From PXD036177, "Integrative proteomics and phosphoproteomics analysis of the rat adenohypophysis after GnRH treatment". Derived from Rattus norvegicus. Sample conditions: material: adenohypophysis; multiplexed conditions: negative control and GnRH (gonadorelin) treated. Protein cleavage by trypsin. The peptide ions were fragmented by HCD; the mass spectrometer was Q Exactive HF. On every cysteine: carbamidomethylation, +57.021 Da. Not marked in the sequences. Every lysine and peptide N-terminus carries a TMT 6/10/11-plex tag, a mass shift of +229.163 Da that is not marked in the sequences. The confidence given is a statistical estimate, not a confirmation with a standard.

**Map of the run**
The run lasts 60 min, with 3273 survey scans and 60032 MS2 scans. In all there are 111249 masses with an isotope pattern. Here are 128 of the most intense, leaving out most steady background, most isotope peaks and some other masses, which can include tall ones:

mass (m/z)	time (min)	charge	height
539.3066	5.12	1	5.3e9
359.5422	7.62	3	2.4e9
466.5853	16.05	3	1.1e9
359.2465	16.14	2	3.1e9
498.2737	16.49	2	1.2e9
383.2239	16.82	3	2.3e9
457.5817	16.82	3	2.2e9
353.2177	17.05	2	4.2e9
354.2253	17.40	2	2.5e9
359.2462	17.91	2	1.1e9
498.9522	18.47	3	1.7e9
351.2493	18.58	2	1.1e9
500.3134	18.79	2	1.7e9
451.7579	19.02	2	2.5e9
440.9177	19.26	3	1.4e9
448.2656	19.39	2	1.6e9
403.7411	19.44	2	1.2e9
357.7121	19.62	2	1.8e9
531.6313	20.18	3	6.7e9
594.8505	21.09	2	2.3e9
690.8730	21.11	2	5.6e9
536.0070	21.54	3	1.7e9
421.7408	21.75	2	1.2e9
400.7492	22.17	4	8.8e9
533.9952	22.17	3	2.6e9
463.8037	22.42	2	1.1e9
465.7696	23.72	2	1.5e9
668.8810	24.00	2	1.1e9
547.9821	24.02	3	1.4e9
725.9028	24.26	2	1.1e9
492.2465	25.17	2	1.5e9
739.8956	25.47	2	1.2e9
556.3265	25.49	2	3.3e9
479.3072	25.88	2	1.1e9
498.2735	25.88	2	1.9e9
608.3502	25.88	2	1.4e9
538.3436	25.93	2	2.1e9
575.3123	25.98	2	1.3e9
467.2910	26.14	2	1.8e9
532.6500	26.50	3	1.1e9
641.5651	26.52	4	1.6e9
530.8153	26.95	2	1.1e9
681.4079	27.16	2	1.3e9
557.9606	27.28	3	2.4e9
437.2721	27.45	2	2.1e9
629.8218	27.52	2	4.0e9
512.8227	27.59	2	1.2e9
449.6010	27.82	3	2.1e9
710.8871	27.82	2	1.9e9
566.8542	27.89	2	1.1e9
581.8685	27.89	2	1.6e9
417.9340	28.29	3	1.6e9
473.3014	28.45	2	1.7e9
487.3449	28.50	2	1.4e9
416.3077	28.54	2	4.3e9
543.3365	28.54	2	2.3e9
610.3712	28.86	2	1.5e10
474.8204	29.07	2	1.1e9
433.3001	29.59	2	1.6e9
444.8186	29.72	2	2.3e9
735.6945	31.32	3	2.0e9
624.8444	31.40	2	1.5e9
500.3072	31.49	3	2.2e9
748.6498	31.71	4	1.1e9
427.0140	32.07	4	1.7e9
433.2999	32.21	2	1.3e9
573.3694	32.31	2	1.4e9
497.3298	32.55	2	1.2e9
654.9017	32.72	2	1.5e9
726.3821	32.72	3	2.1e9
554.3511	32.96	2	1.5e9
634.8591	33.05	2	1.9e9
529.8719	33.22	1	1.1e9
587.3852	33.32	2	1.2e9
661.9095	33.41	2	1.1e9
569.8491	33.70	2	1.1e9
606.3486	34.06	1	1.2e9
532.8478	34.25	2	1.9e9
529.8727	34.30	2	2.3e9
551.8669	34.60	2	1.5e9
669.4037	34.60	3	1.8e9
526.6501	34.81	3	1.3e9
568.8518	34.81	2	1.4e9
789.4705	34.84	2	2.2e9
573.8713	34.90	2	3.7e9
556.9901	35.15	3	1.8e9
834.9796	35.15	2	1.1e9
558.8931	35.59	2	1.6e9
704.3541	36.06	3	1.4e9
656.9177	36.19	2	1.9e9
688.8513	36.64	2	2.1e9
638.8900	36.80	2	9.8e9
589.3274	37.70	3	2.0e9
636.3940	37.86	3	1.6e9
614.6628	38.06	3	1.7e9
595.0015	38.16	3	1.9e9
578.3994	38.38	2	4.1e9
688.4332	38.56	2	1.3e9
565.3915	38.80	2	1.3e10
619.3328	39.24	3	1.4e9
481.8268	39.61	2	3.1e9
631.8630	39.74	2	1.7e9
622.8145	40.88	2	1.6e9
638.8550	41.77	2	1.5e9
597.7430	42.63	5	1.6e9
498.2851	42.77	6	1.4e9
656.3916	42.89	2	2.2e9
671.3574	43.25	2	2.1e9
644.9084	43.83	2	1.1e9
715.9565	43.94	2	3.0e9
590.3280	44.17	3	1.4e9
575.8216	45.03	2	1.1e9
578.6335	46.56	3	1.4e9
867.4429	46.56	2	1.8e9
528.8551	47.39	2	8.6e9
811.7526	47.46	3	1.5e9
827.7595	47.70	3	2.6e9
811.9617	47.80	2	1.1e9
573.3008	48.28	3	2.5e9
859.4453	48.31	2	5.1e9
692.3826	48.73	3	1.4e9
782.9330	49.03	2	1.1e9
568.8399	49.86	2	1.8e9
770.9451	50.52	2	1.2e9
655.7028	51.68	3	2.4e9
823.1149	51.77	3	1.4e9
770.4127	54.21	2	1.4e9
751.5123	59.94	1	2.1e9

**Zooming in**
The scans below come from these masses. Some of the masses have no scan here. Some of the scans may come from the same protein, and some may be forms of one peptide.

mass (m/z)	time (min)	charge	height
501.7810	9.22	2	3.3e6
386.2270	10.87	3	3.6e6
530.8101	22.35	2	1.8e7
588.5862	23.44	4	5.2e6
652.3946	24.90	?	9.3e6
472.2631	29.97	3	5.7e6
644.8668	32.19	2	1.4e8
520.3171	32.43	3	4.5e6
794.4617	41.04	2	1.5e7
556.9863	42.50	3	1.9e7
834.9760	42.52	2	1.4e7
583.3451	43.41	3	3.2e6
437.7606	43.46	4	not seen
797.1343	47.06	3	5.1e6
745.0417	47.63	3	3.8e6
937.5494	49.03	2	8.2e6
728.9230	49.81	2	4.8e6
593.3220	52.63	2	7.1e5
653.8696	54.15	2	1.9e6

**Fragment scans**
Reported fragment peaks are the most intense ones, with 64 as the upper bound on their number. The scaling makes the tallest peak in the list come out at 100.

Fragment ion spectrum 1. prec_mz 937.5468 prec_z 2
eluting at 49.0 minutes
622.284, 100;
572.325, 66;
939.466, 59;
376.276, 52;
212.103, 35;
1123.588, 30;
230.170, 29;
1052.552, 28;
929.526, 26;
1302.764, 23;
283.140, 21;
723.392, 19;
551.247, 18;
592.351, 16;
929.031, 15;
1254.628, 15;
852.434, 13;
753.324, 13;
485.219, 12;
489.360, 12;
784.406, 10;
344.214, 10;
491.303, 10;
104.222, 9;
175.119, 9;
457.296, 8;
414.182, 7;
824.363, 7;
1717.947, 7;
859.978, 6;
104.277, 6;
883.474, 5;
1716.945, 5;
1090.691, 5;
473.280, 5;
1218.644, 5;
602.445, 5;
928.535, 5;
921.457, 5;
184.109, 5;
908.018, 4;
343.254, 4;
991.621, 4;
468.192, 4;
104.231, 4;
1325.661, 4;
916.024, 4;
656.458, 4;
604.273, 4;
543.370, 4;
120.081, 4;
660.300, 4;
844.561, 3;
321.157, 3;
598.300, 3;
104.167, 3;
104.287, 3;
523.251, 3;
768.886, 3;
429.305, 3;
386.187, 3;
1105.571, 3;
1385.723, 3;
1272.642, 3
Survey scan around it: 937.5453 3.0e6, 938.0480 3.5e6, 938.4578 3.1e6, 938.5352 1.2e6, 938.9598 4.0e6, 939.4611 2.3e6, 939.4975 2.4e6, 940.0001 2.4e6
Fragment assignments: 120.081 imm(F); 230.170 tag ion; 344.214 b_1; 376.276 y_1; 429.305 a_2; 457.296 b_2; 489.360 y_2; 572.325 b_3; 602.445 y_3; 784.406 b_5; 883.474 b_6; 928.535 precursor-H2O²⁺; 929.031 precursor-NH3²⁺; 929.526 precursor-NH3²⁺ 13C; 991.621 y_6; 1090.691 y_7; 1254.628 b_9-H2O; 1272.642 b_9; 1302.764 y_9; 1385.723 b_10
Rank 1: NLDPDVFNQIIK
How sure: secure
Not ruled out: none
Protein: RNA polymerase II-associated protein 3 (Rpap3, Q68FQ7)

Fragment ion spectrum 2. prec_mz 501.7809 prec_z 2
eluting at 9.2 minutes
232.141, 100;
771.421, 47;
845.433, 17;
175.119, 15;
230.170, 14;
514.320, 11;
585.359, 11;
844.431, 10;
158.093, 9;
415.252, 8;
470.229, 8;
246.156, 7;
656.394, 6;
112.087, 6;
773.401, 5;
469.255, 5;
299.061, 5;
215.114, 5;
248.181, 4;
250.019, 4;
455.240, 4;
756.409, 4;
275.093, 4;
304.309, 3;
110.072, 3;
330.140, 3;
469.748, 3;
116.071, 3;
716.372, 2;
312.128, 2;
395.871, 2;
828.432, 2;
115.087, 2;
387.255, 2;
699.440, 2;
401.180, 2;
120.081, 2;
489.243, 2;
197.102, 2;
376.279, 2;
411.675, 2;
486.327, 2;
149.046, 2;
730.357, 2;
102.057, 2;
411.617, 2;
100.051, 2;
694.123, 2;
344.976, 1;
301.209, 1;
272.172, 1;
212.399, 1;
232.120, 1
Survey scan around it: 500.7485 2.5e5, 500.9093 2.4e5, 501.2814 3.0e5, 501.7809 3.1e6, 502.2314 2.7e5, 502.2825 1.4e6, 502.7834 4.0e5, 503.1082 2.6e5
Fragment assignments: 112.087 imm(R-NH3); 158.093 y_1-NH3; 175.119 y_1; 215.114 y_2-NH3; 230.170 tag ion; 232.141 y_2; 330.140 y_3-NH3; 387.255 a_3; 401.180 y_4-NH3; 415.252 b_3; 486.327 a_4; 489.243 y_5; 514.320 b_4; 585.359 b_5; 656.394 b_6; 716.372 y_8; 771.421 b_7
Rank 1: GGAVAADGR
How sure: probable
Not ruled out: none
Protein: Dishevelled segment polarity protein 2 (Dvl2, D3ZB71)

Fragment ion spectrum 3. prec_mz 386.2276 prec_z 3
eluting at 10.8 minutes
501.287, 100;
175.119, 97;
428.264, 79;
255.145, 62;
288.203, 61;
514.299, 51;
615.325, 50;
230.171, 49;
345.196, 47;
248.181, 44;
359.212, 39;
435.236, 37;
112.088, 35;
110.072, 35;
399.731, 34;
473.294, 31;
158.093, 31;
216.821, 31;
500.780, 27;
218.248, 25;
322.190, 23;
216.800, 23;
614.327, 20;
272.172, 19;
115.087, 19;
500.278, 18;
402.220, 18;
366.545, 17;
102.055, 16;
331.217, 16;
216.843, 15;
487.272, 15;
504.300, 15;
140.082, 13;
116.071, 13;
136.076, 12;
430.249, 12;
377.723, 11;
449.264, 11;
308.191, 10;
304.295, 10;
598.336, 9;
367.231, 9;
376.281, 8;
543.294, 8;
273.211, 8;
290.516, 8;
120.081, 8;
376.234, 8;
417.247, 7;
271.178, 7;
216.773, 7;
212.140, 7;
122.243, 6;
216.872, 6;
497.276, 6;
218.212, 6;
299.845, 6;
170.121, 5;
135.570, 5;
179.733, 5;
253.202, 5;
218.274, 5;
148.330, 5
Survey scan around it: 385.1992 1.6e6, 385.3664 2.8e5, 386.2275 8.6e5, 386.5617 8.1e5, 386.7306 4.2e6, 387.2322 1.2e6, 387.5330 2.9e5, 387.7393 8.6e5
Fragment assignments: 102.055 imm(E); 112.088 imm(R-NH3); 158.093 y_1-NH3; 175.119 y_1; 230.171 tag ion; 271.178 y_2-NH3; 288.203 y_2; 322.190 b_3²⁺; 331.217 a_1; 359.212 b_1; 399.731 y_6²⁺; 417.247 y_3; 435.236 b_5²⁺; 487.272 b_2; 497.276 y_4-NH3; 514.299 y_4
Rank 1: EQRPELR
How sure: probable
Not ruled out: none
Protein: G protein regulated inducer of neurite outgrowth 2 (Gprin2, D3ZH78)

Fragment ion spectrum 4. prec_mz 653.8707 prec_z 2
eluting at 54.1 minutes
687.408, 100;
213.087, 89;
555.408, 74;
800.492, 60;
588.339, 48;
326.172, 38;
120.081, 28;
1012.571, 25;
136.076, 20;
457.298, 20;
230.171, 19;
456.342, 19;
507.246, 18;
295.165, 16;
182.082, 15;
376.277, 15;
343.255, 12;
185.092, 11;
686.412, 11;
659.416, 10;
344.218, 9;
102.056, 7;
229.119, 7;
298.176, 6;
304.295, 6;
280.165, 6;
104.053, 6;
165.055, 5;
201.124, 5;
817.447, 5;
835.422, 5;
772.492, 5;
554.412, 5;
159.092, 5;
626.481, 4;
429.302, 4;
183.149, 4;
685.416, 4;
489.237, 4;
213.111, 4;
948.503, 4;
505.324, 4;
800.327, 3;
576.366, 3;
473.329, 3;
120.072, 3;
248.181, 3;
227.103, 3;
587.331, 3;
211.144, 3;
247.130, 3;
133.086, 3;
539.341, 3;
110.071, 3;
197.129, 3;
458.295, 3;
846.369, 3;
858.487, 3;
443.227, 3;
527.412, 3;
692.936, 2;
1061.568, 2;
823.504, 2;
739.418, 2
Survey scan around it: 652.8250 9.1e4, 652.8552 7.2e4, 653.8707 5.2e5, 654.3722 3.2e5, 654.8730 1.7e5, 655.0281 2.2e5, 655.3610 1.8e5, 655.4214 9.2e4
Fragment assignments: 104.053 imm(M); 136.076 imm(Y); 182.082 y_1; 183.149 internal IP-CO; 185.092 internal PD-CO; 201.124 internal DL-CO; 211.144 internal IP; 213.087 internal PD; 229.119 internal DL; 230.171 tag ion; 295.165 y_2; 326.172 internal IPD; 344.218 b_1; 429.302 a_2; 457.298 b_2; 489.237 y_4-H2O; 507.246 y_4; 588.339 b_3; 659.416 a_4; 687.408 b_4; 772.492 a_5; 800.492 b_5; 1012.571 b_7
Rank 1: NIMVIPDLY
How sure: secure
Not ruled out: none
Protein: Glutamate dehydrogenase 1, mitochondrial (Glud1, P10860)

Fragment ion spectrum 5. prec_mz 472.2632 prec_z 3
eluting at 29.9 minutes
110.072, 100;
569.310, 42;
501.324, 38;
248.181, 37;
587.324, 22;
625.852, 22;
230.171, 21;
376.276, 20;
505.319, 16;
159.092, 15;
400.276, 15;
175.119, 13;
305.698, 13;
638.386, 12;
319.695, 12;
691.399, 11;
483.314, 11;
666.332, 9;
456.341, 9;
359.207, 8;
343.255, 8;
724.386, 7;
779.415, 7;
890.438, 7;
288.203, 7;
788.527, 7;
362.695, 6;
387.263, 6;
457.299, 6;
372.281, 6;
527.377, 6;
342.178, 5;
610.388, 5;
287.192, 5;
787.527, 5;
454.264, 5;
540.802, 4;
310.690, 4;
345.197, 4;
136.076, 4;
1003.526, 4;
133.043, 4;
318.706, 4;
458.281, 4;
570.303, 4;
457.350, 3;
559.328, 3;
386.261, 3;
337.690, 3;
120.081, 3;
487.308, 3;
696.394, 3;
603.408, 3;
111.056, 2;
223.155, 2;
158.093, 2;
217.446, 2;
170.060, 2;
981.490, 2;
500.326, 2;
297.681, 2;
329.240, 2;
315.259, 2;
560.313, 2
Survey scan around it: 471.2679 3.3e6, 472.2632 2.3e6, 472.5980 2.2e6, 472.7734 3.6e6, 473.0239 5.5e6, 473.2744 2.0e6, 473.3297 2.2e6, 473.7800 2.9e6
Fragment assignments: 110.072 imm(H); 159.092 imm(W); 230.171 tag ion; 337.690 y_3-NH3²⁺; 345.197 b_1; 362.695 b_4²⁺; 376.276 y_1; 458.281 b_2; 487.308 y_2-H2O; 505.319 y_2; 559.328 a_3; 569.310 b_3-H2O; 587.324 b_3; 691.399 y_3; 724.386 b_4
Rank 1: DLEHWEK
How sure: secure
Not ruled out: none
Protein: RNA polymerase II-associated protein 3 (Rpap3, Q68FQ7)

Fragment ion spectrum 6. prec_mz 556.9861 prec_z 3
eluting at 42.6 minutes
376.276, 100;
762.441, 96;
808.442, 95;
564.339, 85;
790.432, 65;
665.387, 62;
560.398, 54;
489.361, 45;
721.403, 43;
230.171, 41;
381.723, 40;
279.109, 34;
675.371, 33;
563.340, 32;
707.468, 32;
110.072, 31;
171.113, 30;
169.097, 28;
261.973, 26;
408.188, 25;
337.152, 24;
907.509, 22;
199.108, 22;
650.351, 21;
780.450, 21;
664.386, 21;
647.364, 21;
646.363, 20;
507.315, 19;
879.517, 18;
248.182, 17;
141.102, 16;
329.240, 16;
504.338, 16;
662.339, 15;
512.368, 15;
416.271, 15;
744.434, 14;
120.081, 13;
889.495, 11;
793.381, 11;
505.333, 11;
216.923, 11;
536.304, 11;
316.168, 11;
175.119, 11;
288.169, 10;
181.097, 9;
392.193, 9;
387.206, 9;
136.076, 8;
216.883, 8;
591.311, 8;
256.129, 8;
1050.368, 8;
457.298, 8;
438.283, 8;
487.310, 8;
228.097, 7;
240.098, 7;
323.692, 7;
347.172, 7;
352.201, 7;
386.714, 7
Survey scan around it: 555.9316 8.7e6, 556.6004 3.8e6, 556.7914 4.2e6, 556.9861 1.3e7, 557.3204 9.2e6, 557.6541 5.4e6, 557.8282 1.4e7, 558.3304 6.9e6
Fragment assignments: 120.081 imm(F); 171.113 internal PT-CO; 181.097 internal PT-H2O; 199.108 internal PT; 230.171 tag ion; 256.129 internal PTG; 329.240 b_1; 376.276 y_1; 381.723 y_5²⁺; 416.271 b_2; 507.315 y_2; 563.340 b_3; 564.339 y_3; 662.339 y_11-NH3²⁺; 664.386 b_4; 665.387 y_4; 721.403 b_5; 744.434 y_5-H2O; 762.441 y_5; 780.450 a_6; 790.432 b_6-H2O; 808.442 b_6; 879.517 a_7; 889.495 b_7-H2O; 907.509 b_7
Rank 1: VSFTGSVPTGMK
How sure: secure
Not ruled out: none
Protein: 4-trimethylaminobutyraldehyde dehydrogenase (Aldh9a1, Q9JLJ3)

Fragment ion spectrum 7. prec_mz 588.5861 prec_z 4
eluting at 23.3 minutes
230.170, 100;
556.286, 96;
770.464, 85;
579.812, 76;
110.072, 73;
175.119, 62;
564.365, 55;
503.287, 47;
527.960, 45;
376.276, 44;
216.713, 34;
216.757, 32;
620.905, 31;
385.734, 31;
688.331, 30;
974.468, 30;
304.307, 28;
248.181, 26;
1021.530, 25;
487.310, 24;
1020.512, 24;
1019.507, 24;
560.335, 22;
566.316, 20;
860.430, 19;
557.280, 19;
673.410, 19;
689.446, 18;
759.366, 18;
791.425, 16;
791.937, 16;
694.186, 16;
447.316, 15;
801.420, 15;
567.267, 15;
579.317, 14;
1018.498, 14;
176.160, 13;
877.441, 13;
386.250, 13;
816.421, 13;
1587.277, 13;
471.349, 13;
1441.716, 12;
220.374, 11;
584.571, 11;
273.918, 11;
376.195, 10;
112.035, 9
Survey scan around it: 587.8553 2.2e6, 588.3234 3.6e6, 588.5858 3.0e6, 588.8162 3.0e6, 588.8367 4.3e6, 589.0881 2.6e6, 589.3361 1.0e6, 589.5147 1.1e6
Fragment assignments: 110.072 imm(H); 230.170 tag ion; 376.276 y_1; 385.734 y_5²⁺; 447.316 y_2; 527.960 b_10³⁺; 564.365 y_6²⁺; 620.905 y_7²⁺; 673.410 y_4; 688.331 b_4; 689.446 y_8²⁺; 759.366 b_5; 770.464 y_5; 791.425 b_10²⁺; 860.430 b_6; 974.468 b_7
Rank 1: EEAEATNHLKPPEAK
How sure: secure
Not ruled out: none
Protein: Ashwin (Q5RJT0)

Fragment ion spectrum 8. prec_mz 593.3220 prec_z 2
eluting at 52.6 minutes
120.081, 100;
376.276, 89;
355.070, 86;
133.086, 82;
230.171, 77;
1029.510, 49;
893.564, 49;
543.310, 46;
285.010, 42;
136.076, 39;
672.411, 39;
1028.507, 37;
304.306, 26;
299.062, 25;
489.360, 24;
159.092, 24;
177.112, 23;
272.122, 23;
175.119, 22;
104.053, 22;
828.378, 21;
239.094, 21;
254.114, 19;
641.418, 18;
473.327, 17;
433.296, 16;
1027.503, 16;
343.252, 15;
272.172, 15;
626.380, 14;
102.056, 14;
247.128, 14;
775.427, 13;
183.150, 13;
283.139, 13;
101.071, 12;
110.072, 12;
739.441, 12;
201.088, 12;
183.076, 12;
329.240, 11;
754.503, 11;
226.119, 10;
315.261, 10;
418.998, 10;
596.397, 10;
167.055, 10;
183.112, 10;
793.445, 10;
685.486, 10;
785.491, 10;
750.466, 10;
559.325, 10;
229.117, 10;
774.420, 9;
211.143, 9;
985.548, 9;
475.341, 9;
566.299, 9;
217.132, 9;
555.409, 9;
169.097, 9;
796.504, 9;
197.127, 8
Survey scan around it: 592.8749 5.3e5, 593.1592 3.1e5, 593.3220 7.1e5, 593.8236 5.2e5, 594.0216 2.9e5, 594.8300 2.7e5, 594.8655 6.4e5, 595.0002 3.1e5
Fragment assignments: no assignments
Rank 1: no reliable match

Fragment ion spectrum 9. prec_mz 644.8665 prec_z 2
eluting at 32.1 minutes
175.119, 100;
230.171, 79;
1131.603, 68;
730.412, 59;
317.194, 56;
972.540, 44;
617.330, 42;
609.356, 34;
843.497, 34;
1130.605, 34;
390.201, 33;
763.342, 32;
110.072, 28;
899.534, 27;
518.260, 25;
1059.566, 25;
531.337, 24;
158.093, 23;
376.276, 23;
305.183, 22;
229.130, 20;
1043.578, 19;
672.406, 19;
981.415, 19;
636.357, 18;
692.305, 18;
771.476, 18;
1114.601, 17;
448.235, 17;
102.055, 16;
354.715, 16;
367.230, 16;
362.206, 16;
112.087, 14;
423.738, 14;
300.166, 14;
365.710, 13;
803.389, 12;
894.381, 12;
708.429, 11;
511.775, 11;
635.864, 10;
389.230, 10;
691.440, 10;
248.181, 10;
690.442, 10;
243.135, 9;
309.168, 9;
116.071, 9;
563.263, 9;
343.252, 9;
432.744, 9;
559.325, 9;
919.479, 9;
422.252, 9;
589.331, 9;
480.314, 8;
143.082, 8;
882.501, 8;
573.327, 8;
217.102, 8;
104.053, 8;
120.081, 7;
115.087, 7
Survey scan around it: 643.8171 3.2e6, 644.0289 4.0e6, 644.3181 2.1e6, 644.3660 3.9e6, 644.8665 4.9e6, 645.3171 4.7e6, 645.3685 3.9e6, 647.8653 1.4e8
Fragment assignments: 102.055 imm(E); 112.087 imm(R-NH3); 115.087 internal AA-CO; 143.082 internal AA; 158.093 y_1-NH3; 175.119 y_1; 229.130 y_2-NH3; 230.171 tag ion; 243.135 internal LE; 300.166 y_3-NH3; 317.194 y_3; 362.206 a_1; 390.201 b_1; 518.260 b_2; 559.325 y_5; 589.331 a_3; 617.330 b_3; 635.864 precursor-H2O²⁺; 636.357 precursor-NH3²⁺; 672.406 y_6; 730.412 b_4; 771.476 y_7; 843.497 b_5; 882.501 y_8-NH3; 899.534 y_8; 972.540 b_6; 1043.578 b_7
Rank 1: CQVLLEAAR
How sure: secure
Not ruled out: none
Protein: 4-trimethylaminobutyraldehyde dehydrogenase (Aldh9a1, Q9JLJ3)

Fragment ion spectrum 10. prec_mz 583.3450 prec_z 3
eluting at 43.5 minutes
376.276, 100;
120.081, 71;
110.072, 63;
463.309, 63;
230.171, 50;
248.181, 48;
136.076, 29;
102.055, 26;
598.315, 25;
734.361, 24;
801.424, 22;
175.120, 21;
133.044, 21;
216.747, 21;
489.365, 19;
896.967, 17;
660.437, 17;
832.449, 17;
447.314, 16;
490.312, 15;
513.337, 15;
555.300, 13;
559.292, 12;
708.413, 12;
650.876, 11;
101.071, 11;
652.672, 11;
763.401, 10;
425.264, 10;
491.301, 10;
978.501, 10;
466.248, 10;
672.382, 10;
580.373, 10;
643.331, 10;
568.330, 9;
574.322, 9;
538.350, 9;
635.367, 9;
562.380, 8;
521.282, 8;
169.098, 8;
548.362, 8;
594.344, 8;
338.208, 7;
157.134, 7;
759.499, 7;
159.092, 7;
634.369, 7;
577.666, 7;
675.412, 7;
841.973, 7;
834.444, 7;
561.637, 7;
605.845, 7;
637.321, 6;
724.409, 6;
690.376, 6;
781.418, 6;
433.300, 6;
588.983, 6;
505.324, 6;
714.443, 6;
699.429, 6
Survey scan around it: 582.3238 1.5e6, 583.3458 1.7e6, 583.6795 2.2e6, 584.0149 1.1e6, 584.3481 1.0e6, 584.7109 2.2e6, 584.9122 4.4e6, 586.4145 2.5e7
Fragment assignments: 101.071 imm(Q); 102.055 imm(E); 110.072 imm(H); 120.081 imm(F); 175.120 y_1; 230.171 tag ion; 338.208 y_5²⁺; 425.264 y_3; 538.350 y_4; 577.666 precursor-NH3³⁺; 605.845 b_9²⁺; 660.437 b_4; 675.412 y_5; 759.499 b_5
Rank 1: FLLGVEGQHLLHR
How sure: secure
Not ruled out: none
Protein: Poly [ADP-ribose] polymerase (Parp10, A0A8I6AH37)

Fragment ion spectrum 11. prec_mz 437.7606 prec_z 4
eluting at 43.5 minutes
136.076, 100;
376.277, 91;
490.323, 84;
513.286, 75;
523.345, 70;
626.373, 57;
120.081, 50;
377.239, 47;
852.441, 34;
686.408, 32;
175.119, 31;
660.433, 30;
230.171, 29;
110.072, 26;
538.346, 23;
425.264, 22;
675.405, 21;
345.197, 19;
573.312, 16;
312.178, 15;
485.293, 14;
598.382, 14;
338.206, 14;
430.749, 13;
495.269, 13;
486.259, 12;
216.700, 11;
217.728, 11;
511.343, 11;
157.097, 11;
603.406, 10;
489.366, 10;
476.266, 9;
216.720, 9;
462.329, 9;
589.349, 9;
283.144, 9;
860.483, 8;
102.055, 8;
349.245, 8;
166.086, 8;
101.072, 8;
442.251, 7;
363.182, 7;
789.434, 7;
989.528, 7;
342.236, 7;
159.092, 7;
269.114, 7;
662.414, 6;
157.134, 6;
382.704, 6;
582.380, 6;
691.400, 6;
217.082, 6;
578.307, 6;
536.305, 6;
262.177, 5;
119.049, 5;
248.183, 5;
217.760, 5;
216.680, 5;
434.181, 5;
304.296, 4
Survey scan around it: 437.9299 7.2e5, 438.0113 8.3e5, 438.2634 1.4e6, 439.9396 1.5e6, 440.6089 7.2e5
Same neutral mass as scan 10, at another charge and at about the same time. Shared peaks include scan 10's b_4, y_1, y_3, y_4, y_5 and y_5²⁺.
Fragment assignments: 101.072 imm(Q); 102.055 imm(E); 110.072 imm(H); 120.081 imm(F); 175.119 y_1; 230.171 tag ion; 312.178 y_2; 338.206 y_5²⁺; 349.245 a_1; 377.239 b_1; 425.264 y_3; 430.749 y_7²⁺; 462.329 a_2; 486.259 y_8-H2O²⁺; 490.323 b_2; 495.269 y_8²⁺; 538.346 y_4; 573.312 y_10²⁺; 603.406 b_3; 660.433 b_4; 675.405 y_5; 860.483 y_7; 989.528 y_8
Rank 1: FLLGVEGQHLLHR
How sure: secure
Not ruled out: none
Protein: Poly [ADP-ribose] polymerase (Parp10, A0A8I6AH37)

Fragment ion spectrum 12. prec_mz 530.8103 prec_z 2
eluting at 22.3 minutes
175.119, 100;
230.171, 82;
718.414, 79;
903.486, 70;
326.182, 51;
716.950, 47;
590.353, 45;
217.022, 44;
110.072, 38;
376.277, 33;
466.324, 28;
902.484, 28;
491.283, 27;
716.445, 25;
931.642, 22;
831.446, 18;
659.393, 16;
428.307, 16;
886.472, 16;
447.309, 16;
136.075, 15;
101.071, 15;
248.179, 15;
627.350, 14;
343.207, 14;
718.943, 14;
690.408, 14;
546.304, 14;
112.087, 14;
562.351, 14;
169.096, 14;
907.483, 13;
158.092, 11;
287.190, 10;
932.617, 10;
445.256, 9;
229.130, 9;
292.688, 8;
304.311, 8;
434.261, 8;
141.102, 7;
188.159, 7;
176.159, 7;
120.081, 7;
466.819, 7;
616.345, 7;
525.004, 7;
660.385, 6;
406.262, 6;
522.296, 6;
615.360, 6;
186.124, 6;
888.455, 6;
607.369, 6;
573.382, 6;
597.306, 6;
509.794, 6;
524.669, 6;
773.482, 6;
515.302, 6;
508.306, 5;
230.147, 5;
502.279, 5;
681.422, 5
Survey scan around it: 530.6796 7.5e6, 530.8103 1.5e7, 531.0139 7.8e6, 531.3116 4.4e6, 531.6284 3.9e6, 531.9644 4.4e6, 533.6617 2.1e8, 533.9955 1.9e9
Fragment assignments: 101.071 imm(Q); 112.087 imm(R-NH3); 120.081 imm(F); 158.092 y_1-NH3; 175.119 y_1; 229.130 y_2-NH3; 230.171 tag ion; 287.190 b_1; 326.182 y_3-NH3; 343.207 y_3; 406.262 a_2; 434.261 b_2; 491.283 b_3; 522.296 precursor-NH3²⁺; 590.353 b_4; 627.350 y_6; 718.414 b_5
Rank 1: GFGVQPAR
How sure: secure
Not ruled out: none
Protein: Poly [ADP-ribose] polymerase (Parp10, A0A8I6AH37)

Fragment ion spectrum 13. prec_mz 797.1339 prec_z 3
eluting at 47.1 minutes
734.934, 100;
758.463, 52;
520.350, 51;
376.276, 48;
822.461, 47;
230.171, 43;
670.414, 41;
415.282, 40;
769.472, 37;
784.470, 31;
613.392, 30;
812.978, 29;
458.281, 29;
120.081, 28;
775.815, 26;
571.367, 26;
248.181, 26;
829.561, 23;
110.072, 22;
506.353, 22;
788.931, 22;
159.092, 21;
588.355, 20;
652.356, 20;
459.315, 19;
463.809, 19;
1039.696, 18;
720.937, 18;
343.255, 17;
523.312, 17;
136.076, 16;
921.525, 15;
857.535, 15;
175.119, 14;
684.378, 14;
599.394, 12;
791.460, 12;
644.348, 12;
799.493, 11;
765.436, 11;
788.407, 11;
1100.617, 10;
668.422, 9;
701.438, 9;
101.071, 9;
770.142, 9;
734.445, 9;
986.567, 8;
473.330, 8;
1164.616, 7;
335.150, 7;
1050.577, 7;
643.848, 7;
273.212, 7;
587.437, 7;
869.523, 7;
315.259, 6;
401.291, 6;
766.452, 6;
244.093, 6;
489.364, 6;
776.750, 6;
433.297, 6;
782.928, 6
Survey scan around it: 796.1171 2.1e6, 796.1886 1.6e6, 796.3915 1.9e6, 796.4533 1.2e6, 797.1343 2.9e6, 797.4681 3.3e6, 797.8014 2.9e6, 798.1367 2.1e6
Fragment assignments: 159.092 imm(W); 230.171 tag ion; 244.093 internal NE; 376.276 y_1; 415.282 b_3²⁺; 459.315 y_2-CH4SO; 463.809 b_4²⁺; 520.350 b_5²⁺; 523.312 y_2; 587.437 b_1; 588.355 y_3-CH4SO; 613.392 b_6²⁺; 652.356 y_3; 670.414 b_7²⁺; 701.438 y_4-CH4SO; 734.934 b_8²⁺; 758.463 y_5-CH4SO; 765.436 y_4; 784.470 b_9²⁺; 791.460 precursor-NH3³⁺; 812.978 b_10²⁺; 822.461 y_5; 829.561 b_3; 857.535 y_6-CH4SO; 869.523 b_11²⁺; 921.525 y_6; 1039.696 b_5; 1050.577 y_7; 1100.617 y_8-CH4SO; 1164.616 y_8
Rank 1: KLEPIWNEVGLEM(+15.99)K
How sure: secure
Not ruled out: none
Protein: Protein disulfide-isomerase TMX3 (Tmx3, M0R402)

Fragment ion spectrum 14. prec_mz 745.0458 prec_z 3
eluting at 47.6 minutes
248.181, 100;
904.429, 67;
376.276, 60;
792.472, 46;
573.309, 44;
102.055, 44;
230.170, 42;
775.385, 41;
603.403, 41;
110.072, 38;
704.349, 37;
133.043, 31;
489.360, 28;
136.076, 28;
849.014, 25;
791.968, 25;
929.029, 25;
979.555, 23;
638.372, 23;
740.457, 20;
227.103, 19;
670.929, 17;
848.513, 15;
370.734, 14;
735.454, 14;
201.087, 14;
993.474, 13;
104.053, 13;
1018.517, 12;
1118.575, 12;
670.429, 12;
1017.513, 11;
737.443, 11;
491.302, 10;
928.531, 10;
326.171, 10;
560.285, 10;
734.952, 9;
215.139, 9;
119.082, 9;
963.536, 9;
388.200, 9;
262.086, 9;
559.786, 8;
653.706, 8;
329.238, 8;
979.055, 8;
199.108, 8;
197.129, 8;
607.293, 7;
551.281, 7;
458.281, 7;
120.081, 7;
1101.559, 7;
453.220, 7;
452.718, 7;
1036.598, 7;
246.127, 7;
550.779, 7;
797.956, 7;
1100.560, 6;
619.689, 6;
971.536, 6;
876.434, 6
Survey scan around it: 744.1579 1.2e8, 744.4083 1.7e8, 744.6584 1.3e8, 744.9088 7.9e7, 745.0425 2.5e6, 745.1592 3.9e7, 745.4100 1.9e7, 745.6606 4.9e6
Fragment assignments: 102.055 imm(E); 120.081 imm(F); 136.076 imm(Y); 230.170 tag ion; 376.276 y_1; 491.302 y_2; 607.293 b_3; 638.372 y_3; 737.443 y_4; 963.536 y_6; 993.474 b_7
Rank 1: FDDLSGEYNPEVFDK
How sure: probable
Not ruled out: none
Protein: rRNA biogenesis protein RRP36 (Rrp36, D3ZDJ5)

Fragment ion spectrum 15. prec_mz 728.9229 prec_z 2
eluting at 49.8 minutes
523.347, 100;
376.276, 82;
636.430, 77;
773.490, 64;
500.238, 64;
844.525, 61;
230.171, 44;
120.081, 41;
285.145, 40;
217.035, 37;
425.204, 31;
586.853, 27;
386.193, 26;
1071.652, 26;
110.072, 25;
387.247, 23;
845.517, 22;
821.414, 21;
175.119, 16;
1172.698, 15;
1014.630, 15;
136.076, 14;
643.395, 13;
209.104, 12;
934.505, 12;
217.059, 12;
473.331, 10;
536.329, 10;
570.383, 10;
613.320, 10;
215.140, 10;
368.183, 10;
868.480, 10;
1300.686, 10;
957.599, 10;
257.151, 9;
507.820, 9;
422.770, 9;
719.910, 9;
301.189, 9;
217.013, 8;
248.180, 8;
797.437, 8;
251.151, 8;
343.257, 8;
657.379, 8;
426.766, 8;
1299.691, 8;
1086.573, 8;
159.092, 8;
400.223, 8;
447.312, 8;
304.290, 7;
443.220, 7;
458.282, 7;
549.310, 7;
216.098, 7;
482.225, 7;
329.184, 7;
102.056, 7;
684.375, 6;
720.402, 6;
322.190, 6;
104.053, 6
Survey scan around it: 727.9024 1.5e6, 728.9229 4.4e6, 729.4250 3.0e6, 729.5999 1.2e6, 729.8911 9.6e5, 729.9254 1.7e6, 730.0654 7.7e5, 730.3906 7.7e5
Fragment assignments: no assignments
Rank 1: unassigned

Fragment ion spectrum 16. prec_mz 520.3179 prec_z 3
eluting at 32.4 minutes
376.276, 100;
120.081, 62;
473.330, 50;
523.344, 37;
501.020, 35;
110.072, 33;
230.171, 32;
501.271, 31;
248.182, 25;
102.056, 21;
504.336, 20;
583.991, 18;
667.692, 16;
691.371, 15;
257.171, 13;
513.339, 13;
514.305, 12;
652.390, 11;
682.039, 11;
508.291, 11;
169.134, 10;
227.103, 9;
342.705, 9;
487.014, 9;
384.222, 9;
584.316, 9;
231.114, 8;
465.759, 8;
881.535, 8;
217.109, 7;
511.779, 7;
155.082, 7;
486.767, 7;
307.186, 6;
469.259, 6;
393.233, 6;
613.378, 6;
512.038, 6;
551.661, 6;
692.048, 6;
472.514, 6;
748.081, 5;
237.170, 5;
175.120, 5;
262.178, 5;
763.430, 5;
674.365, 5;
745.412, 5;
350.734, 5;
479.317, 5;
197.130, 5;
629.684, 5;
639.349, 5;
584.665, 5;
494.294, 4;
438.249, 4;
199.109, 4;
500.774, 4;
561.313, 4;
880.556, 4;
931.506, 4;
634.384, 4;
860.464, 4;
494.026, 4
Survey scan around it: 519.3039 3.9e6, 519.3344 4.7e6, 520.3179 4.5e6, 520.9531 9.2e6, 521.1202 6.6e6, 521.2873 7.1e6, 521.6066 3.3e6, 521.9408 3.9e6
Fragment assignments: 110.072 imm(H); 120.081 imm(F); 230.171 tag ion; 237.170 y_2²⁺; 307.186 b_3²⁺; 342.705 b_4²⁺; 376.276 y_1; 384.222 b_5-H2O²⁺; 393.233 b_5²⁺; 473.330 y_2; 514.305 b_2; 613.378 b_3
Rank 1: FHVATSTLPK
How sure: secure
Not ruled out: none
Protein: G-protein coupled receptor 37-like 1 (Gpr37l1, Q9QYC5)

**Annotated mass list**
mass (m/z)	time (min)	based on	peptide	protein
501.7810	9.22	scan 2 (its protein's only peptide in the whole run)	GGAVAADGR	Dvl2 (rests on one peptide)
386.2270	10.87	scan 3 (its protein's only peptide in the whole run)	EQRPELR	Gprin2 (rests on one peptide)
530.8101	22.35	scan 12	GFGVQPAR	Parp10
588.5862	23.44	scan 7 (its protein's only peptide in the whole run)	EEAEATNHLKPPEAK	Ashwin (Q5RJT0) (rests on one peptide)
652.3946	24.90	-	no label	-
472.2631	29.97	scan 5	DLEHWEK	Rpap3
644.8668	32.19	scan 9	CQVLLEAAR	Aldh9a1
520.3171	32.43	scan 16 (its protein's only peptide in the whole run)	FHVATSTLPK	Gpr37l1 (rests on one peptide)
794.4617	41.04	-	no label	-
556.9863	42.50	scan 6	VSFTGSVPTGMK	Aldh9a1
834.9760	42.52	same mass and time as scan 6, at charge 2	VSFTGSVPTGMK	Aldh9a1
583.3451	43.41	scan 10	FLLGVEGQHLLHR	Parp10
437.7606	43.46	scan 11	FLLGVEGQHLLHR	Parp10
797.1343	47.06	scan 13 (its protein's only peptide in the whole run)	KLEPIWNEVGLEM(+15.99)K	Tmx3 (rests on one peptide)
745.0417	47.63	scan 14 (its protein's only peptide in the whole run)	FDDLSGEYNPEVFDK	Rrp36 (rests on one peptide)
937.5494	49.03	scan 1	NLDPDVFNQIIK	Rpap3
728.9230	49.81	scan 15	no label	-
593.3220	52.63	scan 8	no label	-
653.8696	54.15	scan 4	NIMVIPDLY	Glud1

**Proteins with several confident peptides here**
- Scans 1 and 5: 2 peptides of RNA polymerase II-associated protein 3 (Rpap3, Q68FQ7). These scans cover residues 27-33 and 578-589 of its 659 residues.
- Scans 6 and 9: 2 peptides of 4-trimethylaminobutyraldehyde dehydrogenase (Aldh9a1, Q9JLJ3). These scans cover residues 74-82 and 228-239 of its 494 residues.
- Scans 10, 11 and 12: 2 peptides of Poly [ADP-ribose] polymerase (Parp10, A0A8I6AH37). These scans cover residues 505-517 and 739-746 of its 977 residues.